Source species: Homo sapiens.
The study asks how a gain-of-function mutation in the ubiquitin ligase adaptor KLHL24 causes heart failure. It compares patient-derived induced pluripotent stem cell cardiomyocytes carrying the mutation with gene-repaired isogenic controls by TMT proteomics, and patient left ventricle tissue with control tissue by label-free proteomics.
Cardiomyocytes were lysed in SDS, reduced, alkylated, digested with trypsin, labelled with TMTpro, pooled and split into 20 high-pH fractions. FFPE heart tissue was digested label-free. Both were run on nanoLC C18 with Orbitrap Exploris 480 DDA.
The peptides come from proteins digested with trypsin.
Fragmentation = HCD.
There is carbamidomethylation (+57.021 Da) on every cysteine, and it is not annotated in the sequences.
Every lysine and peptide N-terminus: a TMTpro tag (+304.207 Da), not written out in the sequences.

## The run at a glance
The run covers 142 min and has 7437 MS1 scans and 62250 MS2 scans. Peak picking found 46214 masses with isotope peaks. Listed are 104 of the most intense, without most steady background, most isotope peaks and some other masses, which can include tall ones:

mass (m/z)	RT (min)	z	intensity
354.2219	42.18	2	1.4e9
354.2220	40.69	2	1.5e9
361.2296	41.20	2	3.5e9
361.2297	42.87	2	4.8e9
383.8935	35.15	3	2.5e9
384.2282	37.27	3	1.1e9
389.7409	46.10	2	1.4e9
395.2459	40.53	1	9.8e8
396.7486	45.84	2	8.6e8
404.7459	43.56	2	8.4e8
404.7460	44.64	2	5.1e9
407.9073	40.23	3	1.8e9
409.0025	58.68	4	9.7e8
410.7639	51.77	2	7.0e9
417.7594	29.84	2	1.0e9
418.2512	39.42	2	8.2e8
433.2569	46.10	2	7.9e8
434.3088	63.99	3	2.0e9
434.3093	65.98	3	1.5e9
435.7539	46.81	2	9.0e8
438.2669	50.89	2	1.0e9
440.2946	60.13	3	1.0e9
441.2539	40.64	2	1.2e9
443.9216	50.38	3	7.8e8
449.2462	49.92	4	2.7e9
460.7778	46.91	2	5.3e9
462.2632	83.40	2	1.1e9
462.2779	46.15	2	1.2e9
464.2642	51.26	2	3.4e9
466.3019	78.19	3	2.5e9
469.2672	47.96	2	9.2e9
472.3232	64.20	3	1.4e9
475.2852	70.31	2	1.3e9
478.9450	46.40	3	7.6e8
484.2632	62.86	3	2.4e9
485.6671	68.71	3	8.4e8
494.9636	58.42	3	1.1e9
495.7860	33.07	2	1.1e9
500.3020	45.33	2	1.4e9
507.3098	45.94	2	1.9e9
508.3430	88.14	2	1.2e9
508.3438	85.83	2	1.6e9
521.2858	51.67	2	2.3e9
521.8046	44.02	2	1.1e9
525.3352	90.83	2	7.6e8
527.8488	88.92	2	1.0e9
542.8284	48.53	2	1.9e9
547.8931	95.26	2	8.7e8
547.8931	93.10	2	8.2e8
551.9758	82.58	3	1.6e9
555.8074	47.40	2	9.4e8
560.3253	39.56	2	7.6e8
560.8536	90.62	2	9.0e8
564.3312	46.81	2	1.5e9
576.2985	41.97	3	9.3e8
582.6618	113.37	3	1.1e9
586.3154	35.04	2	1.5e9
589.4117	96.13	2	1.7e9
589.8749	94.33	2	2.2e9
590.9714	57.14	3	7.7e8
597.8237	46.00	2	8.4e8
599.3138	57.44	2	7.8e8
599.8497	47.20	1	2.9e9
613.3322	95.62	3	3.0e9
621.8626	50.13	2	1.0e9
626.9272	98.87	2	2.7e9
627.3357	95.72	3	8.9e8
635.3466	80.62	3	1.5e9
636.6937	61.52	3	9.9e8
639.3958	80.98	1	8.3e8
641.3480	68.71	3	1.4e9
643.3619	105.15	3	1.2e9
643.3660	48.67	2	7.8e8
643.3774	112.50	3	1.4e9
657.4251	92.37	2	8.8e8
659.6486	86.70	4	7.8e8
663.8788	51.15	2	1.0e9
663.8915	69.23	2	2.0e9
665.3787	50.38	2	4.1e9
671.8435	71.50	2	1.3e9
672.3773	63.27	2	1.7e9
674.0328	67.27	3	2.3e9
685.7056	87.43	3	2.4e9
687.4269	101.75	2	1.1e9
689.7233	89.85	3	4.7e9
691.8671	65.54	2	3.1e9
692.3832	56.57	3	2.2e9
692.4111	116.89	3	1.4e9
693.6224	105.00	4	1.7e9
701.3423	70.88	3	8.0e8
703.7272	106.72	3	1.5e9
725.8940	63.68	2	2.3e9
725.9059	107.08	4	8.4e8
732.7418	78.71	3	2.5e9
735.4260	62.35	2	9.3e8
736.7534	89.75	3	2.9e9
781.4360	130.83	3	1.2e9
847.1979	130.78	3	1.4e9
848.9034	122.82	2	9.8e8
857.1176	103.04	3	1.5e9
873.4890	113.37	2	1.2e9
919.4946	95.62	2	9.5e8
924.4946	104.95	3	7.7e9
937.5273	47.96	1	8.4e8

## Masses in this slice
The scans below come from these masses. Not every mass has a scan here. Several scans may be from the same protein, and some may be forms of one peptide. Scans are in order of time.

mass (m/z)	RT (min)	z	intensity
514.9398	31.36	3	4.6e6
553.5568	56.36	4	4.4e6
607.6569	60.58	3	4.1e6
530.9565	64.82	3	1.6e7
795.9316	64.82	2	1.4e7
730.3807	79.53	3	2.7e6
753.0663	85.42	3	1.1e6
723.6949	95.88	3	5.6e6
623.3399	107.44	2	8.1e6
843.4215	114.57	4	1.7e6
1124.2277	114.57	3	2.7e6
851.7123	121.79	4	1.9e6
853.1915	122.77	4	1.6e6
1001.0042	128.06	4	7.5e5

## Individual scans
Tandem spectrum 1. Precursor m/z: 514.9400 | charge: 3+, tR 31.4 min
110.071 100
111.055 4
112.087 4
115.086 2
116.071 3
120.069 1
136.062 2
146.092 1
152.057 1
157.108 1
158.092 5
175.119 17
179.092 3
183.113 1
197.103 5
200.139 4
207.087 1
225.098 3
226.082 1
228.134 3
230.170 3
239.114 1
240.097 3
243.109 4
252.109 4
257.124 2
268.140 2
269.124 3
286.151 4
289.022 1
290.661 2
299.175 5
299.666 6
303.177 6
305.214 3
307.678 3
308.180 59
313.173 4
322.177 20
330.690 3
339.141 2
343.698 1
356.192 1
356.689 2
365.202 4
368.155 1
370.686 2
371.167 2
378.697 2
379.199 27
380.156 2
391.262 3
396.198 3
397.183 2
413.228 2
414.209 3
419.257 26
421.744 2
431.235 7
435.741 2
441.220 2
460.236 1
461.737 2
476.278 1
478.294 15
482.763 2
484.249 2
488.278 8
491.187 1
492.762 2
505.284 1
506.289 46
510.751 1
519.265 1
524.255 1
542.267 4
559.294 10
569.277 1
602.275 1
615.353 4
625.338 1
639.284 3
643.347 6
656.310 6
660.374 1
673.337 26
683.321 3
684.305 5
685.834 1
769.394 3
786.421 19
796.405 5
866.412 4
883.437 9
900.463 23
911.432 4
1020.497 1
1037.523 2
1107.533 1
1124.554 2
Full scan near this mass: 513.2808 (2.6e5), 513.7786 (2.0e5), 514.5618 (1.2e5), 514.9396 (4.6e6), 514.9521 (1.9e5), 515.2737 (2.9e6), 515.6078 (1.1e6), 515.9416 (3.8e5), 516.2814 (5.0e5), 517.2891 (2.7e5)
Candidate: NSHNLNQQQR
How sure: 99%
Explained peaks:
110.071  H immonium
506.289  b2
379.199  b4^2
673.337  y5
419.257  b1
900.463  y7
322.177  b3^2
786.421  y6
175.119  y1
478.294  a2
559.294  y4
883.437  y7-17
488.278  b2-18
431.235  y3
643.347  b3
656.310  y5-17
303.177  y2
197.103  internal SH-28
158.092  y1-17
200.139  internal NL-28
313.173  b3-18^2
286.151  y2-17
542.267  y4-17
615.353  a3
252.109  internal HN
243.109  internal NQ
112.087  R-17 immonium
769.394  y6-17
391.262  a1
305.214  intact tag
225.098  internal SH
414.209  y3-17
228.134  internal NL
1037.523  y8
257.124  internal QQ
492.762  b6^2
435.741  b5^2
413.228  y3-18
484.249  b6-17^2
1124.554  y9
371.167  internal NQQ
370.686  b4-17^2
339.141  internal SHN
207.087  internal SH-18
1020.497  y8-17
625.338  b3-18
510.751  y8-17^2
519.265  y8^2
157.108  y1-18
1107.533  y9-17
356.192  internal LNQ

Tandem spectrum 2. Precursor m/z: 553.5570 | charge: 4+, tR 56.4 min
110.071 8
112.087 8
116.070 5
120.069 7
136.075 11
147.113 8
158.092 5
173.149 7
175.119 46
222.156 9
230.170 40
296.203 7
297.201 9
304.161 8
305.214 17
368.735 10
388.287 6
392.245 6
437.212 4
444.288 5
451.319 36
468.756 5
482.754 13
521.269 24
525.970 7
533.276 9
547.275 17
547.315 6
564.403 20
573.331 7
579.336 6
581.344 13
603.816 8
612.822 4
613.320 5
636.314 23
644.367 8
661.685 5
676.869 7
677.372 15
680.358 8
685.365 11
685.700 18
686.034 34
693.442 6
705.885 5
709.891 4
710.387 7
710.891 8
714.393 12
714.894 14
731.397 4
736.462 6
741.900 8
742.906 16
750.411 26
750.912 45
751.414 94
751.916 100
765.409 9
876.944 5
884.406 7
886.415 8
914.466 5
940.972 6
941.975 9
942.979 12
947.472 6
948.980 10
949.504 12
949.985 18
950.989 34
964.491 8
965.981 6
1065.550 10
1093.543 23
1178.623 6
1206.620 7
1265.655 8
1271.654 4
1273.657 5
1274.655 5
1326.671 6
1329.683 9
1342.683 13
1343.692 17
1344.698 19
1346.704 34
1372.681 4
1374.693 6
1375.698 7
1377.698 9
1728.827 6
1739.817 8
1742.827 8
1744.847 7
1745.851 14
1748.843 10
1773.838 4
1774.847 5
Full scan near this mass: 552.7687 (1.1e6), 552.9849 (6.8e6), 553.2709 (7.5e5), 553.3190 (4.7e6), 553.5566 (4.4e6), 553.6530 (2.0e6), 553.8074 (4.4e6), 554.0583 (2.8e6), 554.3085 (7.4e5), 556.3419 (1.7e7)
Candidate: SEDYEKDKER
How sure: 90%
Explained peaks:
175.119  y1
636.314  b3
1344.698  b6-17+i
1343.692  b6-17
305.214  intact tag
136.075  Y immonium
368.735  y3^2
304.161  y2
112.087  R-17 immonium
525.970  y7^3
392.245  b1
736.462  y3
158.092  y1-17

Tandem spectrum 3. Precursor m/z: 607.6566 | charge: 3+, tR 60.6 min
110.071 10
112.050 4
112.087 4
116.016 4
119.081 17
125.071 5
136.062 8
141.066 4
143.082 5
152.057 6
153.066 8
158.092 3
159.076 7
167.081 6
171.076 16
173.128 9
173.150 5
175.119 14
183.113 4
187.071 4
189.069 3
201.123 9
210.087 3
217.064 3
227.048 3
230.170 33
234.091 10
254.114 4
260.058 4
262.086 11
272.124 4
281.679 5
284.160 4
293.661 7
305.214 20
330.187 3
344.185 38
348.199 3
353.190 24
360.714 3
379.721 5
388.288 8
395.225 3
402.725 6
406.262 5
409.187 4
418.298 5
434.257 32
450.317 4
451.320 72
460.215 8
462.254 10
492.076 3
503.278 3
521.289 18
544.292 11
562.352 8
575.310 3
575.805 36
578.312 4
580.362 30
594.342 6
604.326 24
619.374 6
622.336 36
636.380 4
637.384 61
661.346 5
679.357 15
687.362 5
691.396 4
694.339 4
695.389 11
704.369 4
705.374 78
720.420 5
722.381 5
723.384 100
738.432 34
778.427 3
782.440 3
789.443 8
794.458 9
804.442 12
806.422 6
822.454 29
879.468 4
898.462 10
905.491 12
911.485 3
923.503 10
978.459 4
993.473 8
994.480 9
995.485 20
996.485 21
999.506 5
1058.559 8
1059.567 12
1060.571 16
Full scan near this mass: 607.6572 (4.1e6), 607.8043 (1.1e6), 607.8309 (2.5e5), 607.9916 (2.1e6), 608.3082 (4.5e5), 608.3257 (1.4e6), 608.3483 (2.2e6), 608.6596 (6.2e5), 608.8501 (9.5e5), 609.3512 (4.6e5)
Candidate: ESTTVTCTGEK
How sure: 99%
Explained peaks:
723.384  b4
705.374  b4-18
451.320  y1
637.384  y3
622.336  b3
738.432  y4
434.257  b1
580.362  y2
822.454  b5
604.326  b3-18
305.214  intact tag
521.289  b2
905.491  b6-18
804.442  b5-18
262.086  internal TC
695.389  a4
234.091  internal TC-28
923.503  b6
898.462  y5
201.123  internal TV
794.458  a5
173.128  internal TV-28
562.352  y2-18
159.076  internal TG
594.342  a3
619.374  y3-18
999.506  y6
406.262  a1
281.679  y2-18^2
720.420  y4-18
187.071  internal GE
141.066  internal TG-18
183.113  internal TV-18
360.714  y4-18^2
503.278  b2-18

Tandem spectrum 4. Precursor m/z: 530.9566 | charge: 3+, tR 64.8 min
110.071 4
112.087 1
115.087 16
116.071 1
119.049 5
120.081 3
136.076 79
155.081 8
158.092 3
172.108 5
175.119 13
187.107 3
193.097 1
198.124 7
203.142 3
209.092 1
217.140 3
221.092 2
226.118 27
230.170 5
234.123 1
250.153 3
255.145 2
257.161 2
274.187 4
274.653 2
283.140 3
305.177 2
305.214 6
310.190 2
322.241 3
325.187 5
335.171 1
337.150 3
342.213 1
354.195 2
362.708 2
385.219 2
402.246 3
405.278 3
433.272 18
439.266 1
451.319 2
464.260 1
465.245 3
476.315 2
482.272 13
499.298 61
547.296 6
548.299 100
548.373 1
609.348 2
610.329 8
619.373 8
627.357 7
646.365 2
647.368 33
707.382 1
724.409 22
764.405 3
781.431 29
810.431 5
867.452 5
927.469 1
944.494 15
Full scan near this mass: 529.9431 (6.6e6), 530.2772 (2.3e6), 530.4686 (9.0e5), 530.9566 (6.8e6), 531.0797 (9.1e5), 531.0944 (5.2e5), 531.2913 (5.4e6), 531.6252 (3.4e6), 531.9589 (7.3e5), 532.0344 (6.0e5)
Candidate: QDVYGPQPQVR
How sure: 99%
Explained peaks:
548.299  b2
136.076  Y immonium
499.298  y4
647.368  b3
781.431  y7
226.118  internal PQ
724.409  y6
433.272  b1
944.494  y8
482.272  y4-17
175.119  y1
619.373  a3
610.329  y5-17
155.081  internal GP
627.357  y5
198.124  internal PQ-28
305.214  intact tag
867.452  b5
325.187  internal PQV
810.431  b4
274.187  y2
158.092  y1-17
250.153  y4^2
283.140  internal GPQ
405.278  a1
402.246  y3
764.405  y7-17
362.708  y6^2
257.161  y2-17
354.195  y6-17^2
385.219  y3-17
221.092  internal YG
193.097  internal YG-28
112.087  R-17 immonium
707.382  y6-17
927.469  y8-17

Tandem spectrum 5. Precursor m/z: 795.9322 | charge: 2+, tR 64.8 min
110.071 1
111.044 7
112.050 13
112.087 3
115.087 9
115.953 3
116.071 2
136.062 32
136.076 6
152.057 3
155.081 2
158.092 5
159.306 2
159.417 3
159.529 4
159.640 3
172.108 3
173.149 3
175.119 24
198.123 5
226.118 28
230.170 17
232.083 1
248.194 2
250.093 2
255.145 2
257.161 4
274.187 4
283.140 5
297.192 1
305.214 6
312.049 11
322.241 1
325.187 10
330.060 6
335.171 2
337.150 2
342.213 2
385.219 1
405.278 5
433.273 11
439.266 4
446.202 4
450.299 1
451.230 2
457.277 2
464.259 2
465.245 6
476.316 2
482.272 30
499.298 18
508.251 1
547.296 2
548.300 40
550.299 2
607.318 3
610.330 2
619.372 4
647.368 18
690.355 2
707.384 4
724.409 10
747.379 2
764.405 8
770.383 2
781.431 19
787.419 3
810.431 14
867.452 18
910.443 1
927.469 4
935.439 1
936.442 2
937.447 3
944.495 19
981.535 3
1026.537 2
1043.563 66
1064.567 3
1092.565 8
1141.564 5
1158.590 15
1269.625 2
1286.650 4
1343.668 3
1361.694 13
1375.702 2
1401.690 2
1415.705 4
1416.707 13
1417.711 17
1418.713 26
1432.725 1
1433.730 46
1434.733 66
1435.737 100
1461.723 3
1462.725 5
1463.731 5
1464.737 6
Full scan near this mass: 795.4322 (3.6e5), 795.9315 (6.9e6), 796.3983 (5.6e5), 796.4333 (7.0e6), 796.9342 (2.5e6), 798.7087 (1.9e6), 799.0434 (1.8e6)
Same neutral mass as scan 4, at another charge and at about the same time. Shared peaks include that scan's b4, b5, y1, y2, y4, y6, y7 and y8.
Candidate: QDVYGPQPQVR
How sure: 99%
Explained peaks:
1043.563  y9
548.300  b2
482.272  y4-17
175.119  y1
781.431  y7
944.495  y8
867.452  b5
647.368  b3
499.298  y4
1158.590  y10
810.431  b4
433.273  b1
724.409  y6
325.187  internal PQV
1092.565  b7
764.405  y7-17
305.214  intact tag
136.076  Y immonium
283.140  internal GPQ
405.278  a1
158.092  y1-17
1141.564  y10-17
619.372  a3
257.161  y2-17
274.187  y2
707.384  y6-17
927.469  y8-17
446.202  internal YGPQ
112.087  R-17 immonium
1064.567  a7
787.419  parent-17^2
550.299  internal PQPQV
1026.537  y9-17
451.230  internal PQPQ
610.330  y5-17
385.219  y3-17

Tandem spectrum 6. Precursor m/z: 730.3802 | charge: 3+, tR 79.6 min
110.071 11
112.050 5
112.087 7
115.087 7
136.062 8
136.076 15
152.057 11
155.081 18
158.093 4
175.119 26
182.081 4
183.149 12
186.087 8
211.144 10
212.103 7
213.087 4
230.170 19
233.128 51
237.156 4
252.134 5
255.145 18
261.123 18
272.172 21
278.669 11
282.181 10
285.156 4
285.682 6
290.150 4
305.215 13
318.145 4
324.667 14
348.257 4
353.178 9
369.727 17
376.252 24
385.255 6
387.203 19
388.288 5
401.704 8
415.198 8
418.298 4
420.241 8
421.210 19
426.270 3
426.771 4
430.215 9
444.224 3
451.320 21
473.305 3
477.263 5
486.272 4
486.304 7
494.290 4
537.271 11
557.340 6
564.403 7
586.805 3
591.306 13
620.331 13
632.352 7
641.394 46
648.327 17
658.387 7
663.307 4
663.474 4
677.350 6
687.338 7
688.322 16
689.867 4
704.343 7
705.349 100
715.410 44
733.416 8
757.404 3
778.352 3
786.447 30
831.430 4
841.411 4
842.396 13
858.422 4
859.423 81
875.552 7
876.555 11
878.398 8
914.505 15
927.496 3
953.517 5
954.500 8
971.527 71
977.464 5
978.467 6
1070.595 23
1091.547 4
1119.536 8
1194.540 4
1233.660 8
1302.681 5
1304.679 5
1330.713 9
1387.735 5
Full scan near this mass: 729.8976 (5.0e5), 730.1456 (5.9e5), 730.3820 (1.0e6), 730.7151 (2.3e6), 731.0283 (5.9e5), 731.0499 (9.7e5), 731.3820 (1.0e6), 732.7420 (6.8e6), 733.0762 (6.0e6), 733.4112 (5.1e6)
Candidate: N[+0.9840]GNGGPGPYVGQAGTATLPR
How sure: 98%
Explained peaks:
705.349  b5
859.423  b7
971.527  y10
233.128  internal PY-28
715.410  y7
786.447  y8
175.119  y1
1070.595  y11
272.172  y2
255.145  y2-17
261.123  internal PY
155.081  internal GP
648.327  b4
688.322  b5-17
914.505  y9
136.076  Y immonium
591.306  b3
305.215  intact tag
620.331  a4
842.396  b7-17
183.149  internal LP-28
211.144  internal LP
1330.713  y13
415.198  internal PGPY
186.087  internal GQ
420.241  b1
1233.660  y12
1119.536  b9
954.500  y10-17
486.304  y4
212.103  internal GGP
687.338  b5-18
658.387  y6
112.087  R-17 immonium
677.350  a5
385.255  y3
557.340  y5
252.134  internal PGP
953.517  y10-18
477.263  b2
1387.735  y14
831.430  a7
318.145  internal GPY
1091.547  a9
158.093  y1-17
486.272  y10^2
841.411  b7-18
285.156  internal VGQ

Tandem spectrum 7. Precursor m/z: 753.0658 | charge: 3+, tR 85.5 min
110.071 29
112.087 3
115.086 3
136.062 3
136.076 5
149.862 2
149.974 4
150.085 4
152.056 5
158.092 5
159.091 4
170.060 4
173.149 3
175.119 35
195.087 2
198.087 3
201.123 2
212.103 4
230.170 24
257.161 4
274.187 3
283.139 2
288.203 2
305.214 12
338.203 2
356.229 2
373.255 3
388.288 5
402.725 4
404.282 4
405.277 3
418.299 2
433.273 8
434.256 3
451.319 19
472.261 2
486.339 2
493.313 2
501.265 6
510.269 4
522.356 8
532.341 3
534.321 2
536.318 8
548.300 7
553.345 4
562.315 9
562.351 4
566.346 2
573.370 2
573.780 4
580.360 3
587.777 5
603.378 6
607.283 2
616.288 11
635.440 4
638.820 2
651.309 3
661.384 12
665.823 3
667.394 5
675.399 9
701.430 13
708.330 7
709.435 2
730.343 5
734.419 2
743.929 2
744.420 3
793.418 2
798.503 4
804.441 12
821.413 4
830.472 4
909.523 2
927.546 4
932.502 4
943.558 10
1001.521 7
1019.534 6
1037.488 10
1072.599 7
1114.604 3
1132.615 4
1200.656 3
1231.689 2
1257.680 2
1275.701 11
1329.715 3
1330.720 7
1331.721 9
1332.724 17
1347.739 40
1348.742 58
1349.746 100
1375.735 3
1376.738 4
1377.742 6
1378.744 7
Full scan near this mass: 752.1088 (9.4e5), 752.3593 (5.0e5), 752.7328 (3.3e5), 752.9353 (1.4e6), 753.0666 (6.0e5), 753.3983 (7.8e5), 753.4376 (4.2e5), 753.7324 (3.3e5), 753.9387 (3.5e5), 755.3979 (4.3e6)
Candidate: GCEGITDHGVEYLAK
How sure: 99%
Explained peaks:
110.071  H immonium
451.319  y1
305.214  intact tag
616.288  b9^2
1037.488  b7
522.356  y2
708.330  b4
136.076  Y immonium
730.343  b11^2
587.777  b8^2
821.413  b5
798.503  y4
635.440  y3
927.546  y5
665.823  b10^2
651.309  b3
793.418  a5
607.283  b9-18^2
Probably co-isolated: QELEQSLVVR/2 at m/z 752.94, with y1 175.119, y2 274.187, y3 373.255, y4 486.339, b2 562.315, y5 573.370, b3 675.399, y6 701.430, b4 804.441, y7 830.472, b5 932.502, y8 943.558, b6 1019.534, y9 1072.599, b7 1132.615, b8 1231.689

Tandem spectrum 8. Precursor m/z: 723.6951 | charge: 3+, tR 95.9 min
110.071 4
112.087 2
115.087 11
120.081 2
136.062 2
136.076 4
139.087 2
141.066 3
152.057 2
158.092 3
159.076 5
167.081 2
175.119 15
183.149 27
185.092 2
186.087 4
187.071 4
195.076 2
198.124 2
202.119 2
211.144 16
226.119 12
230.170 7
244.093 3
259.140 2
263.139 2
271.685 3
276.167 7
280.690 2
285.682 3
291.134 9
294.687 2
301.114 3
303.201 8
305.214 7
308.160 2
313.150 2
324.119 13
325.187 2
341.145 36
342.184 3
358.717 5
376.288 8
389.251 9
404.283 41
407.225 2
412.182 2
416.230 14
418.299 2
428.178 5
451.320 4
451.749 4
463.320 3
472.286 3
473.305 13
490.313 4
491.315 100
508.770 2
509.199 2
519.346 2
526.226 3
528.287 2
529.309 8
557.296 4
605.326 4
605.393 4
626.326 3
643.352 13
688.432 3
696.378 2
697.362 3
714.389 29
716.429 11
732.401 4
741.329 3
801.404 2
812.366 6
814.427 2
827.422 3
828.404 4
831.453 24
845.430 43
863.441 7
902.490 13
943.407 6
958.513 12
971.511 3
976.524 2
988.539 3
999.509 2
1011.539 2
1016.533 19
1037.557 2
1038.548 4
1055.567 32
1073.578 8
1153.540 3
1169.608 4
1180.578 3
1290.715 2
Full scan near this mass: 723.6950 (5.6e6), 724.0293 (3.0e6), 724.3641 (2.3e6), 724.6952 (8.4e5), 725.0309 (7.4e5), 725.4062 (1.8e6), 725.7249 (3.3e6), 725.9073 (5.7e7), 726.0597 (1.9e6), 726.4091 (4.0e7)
Candidate: VSPQDANPLMANGT[+79.9663]LTR
How sure: 98%
Explained peaks:
491.315  b2
845.430  y8-98
404.283  b1
341.145  internal PQD
1055.567  y10-98
714.389  y7-98
183.149  internal PL-28
831.453  b5
1016.533  b7
211.144  internal PL
175.119  y1
902.490  b6
473.305  b2-18
643.352  y6-98
226.119  internal PQ
958.513  y9-98
716.429  b4
389.251  y3
376.288  a1
529.309  y5-98
305.214  intact tag
276.167  y2
812.366  y7
943.407  y8
428.178  internal SPQD
159.076  internal DA-28
187.071  internal DA
186.087  internal AN
1169.608  y11-98
342.184  internal PLM
463.320  a2
472.286  y4-98
526.226  internal PQDAN
688.432  a4
301.114  internal DAN
988.539  a7
158.092  y1-17
1153.540  y10
244.093  internal QD
741.329  y6
167.081  internal SP-18
259.140  y2-17
325.187  internal NPL
185.092  internal SP
412.182  internal PQDA
814.427  b5-17
198.124  internal PQ-28
999.509  b7-17
313.150  internal SPQ
528.287  y10-98^2
112.087  R-17 immonium

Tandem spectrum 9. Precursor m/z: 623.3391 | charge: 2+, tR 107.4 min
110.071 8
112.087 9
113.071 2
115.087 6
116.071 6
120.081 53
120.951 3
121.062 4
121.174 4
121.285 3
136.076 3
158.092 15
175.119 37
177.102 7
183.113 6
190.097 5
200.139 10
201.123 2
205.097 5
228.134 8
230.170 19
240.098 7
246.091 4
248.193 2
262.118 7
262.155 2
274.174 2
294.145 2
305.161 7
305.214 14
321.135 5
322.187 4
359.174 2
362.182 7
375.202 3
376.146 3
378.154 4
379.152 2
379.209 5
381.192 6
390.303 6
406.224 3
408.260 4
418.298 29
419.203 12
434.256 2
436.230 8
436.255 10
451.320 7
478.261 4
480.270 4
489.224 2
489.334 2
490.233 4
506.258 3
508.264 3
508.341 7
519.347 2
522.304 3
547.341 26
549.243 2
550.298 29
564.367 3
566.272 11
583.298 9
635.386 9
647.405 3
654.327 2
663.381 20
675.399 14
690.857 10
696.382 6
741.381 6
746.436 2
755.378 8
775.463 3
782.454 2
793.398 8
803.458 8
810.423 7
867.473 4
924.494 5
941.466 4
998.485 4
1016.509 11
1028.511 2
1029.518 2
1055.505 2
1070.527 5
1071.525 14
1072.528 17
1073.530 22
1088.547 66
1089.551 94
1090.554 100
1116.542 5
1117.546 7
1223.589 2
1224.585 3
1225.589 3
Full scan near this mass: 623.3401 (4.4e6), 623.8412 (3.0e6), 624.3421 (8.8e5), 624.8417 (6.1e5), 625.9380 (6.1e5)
Candidate: MNIFGGFR
How sure: 99%
Explained peaks:
120.081  F immonium
175.119  y1
550.298  b2
663.381  b3
158.092  y1-17
305.214  intact tag
419.203  y4-17
566.272  y5-17
436.255  b1
635.386  a3
583.298  y5
112.087  R-17 immonium
793.398  y7-17
436.230  y4
262.118  internal FGG
305.161  y2-17
810.423  y7
362.182  y3-17
696.382  y6
379.209  y3
924.494  b6
408.260  a1
867.473  b5
322.187  y2
522.304  a2
375.202  internal NIF

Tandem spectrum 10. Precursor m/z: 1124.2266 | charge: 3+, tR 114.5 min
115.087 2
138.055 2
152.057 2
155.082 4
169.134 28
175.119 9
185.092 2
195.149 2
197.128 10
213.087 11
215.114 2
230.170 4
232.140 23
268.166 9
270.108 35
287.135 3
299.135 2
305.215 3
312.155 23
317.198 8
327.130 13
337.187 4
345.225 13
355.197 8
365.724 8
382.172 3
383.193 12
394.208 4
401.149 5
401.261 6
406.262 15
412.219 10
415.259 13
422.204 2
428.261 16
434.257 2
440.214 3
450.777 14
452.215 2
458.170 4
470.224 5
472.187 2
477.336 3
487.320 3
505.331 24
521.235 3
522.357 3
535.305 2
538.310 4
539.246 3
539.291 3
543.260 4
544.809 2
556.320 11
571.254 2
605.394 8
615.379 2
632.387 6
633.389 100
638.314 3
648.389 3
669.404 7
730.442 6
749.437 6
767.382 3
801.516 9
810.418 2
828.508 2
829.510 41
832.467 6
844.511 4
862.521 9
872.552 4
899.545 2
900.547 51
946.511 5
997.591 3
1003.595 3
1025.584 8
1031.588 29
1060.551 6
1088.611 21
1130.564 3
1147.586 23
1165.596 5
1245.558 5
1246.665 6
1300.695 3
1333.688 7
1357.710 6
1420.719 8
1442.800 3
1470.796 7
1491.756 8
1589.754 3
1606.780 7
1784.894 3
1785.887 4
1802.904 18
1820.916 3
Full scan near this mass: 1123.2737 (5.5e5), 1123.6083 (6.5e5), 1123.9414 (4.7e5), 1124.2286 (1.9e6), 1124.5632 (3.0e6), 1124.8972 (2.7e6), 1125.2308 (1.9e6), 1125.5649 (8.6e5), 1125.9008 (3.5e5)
Candidate: TVQPVAMGPDGLPVDASSVSNNYIQT[+79.9663]LGR
How sure: 99%
Explained peaks:
633.389  b3
900.547  b6
829.510  b5
270.108  internal GPD
1031.588  b7
169.134  internal PV-28
505.331  b2
1147.586  y10-98
312.155  internal PVD
232.140  y2
1088.611  b8
1802.904  y17-98
428.261  y4-98
406.262  b1
327.130  internal GPDG
345.225  y3
383.193  internal PDGL
213.087  internal PD
556.320  y5-98
197.128  internal PV
801.516  a5
268.166  internal PVA
175.119  y1
1491.756  y14-98
1420.719  y13-98
605.394  a3
669.404  y6-98
1333.688  y12-98
1470.796  b12
1606.780  y15-98
1357.710  b11
1060.551  y9-98
1246.665  y11-98
730.442  b4
832.467  y7-98
1245.558  y10
946.511  y8-98
470.224  internal PVDAS
401.149  internal MGPD
155.082  internal GP
872.552  a6
487.320  b2-18
1442.800  a12
1003.595  a7
305.215  intact tag
1300.695  b10
767.382  y6
477.336  a2
215.114  y2-17
185.092  internal PD-28
571.254  y9-17^2
615.379  b3-18

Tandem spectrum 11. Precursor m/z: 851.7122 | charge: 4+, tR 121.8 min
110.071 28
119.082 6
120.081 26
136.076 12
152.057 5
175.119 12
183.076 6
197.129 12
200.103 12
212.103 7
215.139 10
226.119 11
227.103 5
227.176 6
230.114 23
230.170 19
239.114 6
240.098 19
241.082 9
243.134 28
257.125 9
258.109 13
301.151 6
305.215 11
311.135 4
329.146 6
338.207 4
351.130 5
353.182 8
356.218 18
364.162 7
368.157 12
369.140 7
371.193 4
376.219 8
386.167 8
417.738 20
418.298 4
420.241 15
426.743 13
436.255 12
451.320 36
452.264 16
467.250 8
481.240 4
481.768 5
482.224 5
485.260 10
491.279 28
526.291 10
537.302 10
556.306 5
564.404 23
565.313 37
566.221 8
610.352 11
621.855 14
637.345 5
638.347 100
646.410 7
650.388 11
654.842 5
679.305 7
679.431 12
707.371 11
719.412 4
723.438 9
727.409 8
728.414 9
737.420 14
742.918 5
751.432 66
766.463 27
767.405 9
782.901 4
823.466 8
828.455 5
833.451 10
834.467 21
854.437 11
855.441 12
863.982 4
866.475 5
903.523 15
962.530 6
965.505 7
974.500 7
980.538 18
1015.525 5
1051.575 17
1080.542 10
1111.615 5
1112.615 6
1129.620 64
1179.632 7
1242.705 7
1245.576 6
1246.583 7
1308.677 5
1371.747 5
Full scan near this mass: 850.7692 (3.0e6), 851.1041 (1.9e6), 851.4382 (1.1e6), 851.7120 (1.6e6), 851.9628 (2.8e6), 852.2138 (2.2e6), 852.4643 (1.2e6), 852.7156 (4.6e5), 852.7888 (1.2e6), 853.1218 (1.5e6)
Candidate: DAFITQAQEQQIELLEIPEHSDIK
How sure: 99%
Explained peaks:
638.347  b3
751.432  b4
1129.620  y7
565.313  y7^2
451.320  y1
110.071  H immonium
491.279  b2
243.134  internal IE
766.463  y4
120.081  F immonium
564.404  y2
230.114  internal TQ
834.467  b5-18
240.098  internal QE-18
356.218  internal IEL
980.538  b6
1051.575  b7
452.264  y5^2
420.241  b1
903.523  y5
621.855  y8^2
258.109  internal QE
197.129  internal IT-18
200.103  internal QA
679.431  y3
368.157  internal QEQ-18
305.215  intact tag
610.352  a3
485.260  internal ELLE
215.139  internal IT
723.438  a4
257.125  internal QQ
566.221  internal PEHSD
386.167  internal QEQ
353.182  internal QIE-18
212.103  internal TQ-18
679.305  internal PEHSDI
1179.632  b8
364.162  internal PEH
1242.705  y8
301.151  internal TQA
1112.615  y7-18+i
227.176  internal LL
962.530  b6-18
329.146  internal AQE
1308.677  b9
227.103  internal PE
1111.615  y7-18
556.306  y7-18^2
742.918  y10^2
1371.747  y9
863.982  y12^2
311.135  internal AQE-18
371.193  internal QIE
338.207  internal IEL-18

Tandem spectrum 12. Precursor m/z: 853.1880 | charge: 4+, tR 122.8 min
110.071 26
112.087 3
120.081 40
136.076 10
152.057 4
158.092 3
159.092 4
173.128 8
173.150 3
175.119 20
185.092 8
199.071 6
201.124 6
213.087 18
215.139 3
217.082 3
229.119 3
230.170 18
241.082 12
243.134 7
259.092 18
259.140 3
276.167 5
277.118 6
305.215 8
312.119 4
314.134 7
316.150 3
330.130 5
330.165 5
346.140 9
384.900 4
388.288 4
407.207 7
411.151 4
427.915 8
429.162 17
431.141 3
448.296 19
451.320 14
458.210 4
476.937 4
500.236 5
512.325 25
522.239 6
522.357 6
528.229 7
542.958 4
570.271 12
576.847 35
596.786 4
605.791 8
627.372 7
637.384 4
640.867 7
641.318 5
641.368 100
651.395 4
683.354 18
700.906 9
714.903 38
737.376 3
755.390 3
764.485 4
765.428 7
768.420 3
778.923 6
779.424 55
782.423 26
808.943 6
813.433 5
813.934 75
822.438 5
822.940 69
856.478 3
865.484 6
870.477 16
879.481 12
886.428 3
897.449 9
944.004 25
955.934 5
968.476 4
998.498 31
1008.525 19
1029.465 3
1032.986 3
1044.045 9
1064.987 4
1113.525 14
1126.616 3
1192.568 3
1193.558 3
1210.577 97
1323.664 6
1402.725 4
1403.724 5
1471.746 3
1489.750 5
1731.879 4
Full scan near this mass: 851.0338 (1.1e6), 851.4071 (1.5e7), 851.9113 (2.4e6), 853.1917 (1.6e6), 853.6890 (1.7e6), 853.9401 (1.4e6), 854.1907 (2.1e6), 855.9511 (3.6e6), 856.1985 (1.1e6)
Candidate: GTKQEEFESIEEALPDTDVLYMTR
How sure: 99%
Explained peaks:
641.368  b6^2
1210.577  y10
813.934  b9-18^2
822.940  b9^2
779.424  b8^2
120.081  F immonium
714.903  b7^2
576.847  b5^2
998.498  y8
782.423  y6
512.325  b4^2
944.004  b11^2
175.119  y1
1008.525  b12^2
448.296  b3^2
259.092  internal EE
213.087  internal PD
683.354  y5
429.162  internal PDTD
870.477  b10-18^2
1113.525  y9
879.481  b10^2
570.271  y4
241.082  internal EE-18
136.076  Y immonium
897.449  y7
1044.045  b13^2
305.215  intact tag
173.128  internal SI-28
185.092  internal PD-28
605.791  y10^2
243.134  internal IE
314.134  internal PDT
407.207  y3
528.229  internal PDTDV
1323.664  y11
201.124  internal SI
277.118  internal EF
199.071  internal ES-18
276.167  y2
330.165  internal ESI
641.318  internal PDTDVL
330.130  internal EEA
312.119  internal EEA-18
596.786  y10-18^2
158.092  y1-17
259.140  y2-17
217.082  internal ES
316.150  internal TDV
112.087  R-17 immonium
215.139  internal IE-28
1193.558  y10-17
1192.568  y10-18

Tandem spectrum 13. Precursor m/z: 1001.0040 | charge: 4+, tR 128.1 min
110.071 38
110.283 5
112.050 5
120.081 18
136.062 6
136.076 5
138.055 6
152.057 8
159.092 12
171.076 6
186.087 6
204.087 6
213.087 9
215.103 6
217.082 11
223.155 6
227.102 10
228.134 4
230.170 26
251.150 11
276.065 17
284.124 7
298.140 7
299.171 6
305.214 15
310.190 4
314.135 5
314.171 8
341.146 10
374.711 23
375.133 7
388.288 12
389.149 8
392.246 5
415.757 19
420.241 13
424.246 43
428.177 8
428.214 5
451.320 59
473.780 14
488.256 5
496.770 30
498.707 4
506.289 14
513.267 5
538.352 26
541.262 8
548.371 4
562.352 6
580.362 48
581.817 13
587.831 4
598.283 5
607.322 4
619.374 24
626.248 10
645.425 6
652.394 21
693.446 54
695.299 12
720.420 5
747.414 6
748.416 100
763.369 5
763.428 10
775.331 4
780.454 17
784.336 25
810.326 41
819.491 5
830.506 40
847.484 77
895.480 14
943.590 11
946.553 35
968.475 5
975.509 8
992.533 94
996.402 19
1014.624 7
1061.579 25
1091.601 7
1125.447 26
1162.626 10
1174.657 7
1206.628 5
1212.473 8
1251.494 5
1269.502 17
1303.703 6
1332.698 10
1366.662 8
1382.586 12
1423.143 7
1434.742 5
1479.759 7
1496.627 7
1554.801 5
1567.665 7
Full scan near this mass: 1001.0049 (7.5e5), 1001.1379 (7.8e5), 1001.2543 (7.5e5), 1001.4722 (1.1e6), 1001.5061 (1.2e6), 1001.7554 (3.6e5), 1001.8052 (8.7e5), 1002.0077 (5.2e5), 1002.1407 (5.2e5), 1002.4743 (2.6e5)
Candidate: SNLEVVDTSTFGPESNILENAICDVPDQNSK
How sure: 99%
Explained peaks:
748.416  b4
992.533  y6
847.484  b5
451.320  y1
946.553  b6
496.770  y6^2
538.352  y2
1061.579  b7
619.374  b3
652.394  y3
120.081  F immonium
276.065  internal CD
780.454  y4
305.214  intact tag
895.480  y5
506.289  b2
217.082  internal DT
227.102  internal PE
1162.626  b8
341.146  internal PDQ
1332.698  b10-18
763.428  y4-17
213.087  internal PD
1366.662  y9
975.509  y6-17
314.171  internal VVD
389.149  internal ICD
428.177  internal PESN
541.262  internal PESNI
375.133  internal CDV
284.124  internal GPE
1091.601  y7
215.103  internal VD
186.087  internal NA
299.171  internal NAI
392.246  b1
314.135  internal PES
720.420  a4
428.214  internal LENA
1554.801  b12
1206.628  y8
488.256  y6-17^2
819.491  a5
228.134  internal NL

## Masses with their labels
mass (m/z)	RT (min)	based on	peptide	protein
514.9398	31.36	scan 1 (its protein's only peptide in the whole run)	NSHNLNQQQR	VPS8 (rests on one peptide)
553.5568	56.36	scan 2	SEDYEKDKER	PHF3
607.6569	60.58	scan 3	ESTTVTCTGEK	PHF3
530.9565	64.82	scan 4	QDVYGPQPQVR	CTNND1
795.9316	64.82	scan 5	QDVYGPQPQVR	CTNND1
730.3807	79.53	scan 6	N[+0.9840]GNGGPGPYVGQAGTATLPR	CTNND1
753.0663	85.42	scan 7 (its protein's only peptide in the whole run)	GCEGITDHGVEYLAK	FBXL7 (rests on one peptide)
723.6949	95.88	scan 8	VSPQDANPLMANGT[+79.9663]LTR	CTNND1
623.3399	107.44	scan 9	MNIFGGFR	SLC25A24
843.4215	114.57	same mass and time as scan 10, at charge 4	TVQPVAMGPDGLPVDASSVSNNYIQT[+79.9663]LGR	CTNND1
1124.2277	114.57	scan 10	TVQPVAMGPDGLPVDASSVSNNYIQT[+79.9663]LGR	CTNND1
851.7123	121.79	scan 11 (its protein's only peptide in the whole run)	DAFITQAQEQQIELLEIPEHSDIK	CWF19L1 (rests on one peptide)
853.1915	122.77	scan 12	GTKQEEFESIEEALPDTDVLYMTR	CAD
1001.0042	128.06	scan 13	SNLEVVDTSTFGPESNILENAICDVPDQNSK	PHF3

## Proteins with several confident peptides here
- Scans 2, 3 and 13: 3 peptides of PHD finger protein 3 (PHF3, Q92576). These scans cover residues 419-449, 879-889 and 2001-2010 of its 2039 residues.
- Scans 4, 5, 6, 8 and 10: 4 peptides of Catenin delta-1 (CTNND1, O60716). These scans cover residues 46-62, 152-180, 185-204 and 254-264 of its 968 residues.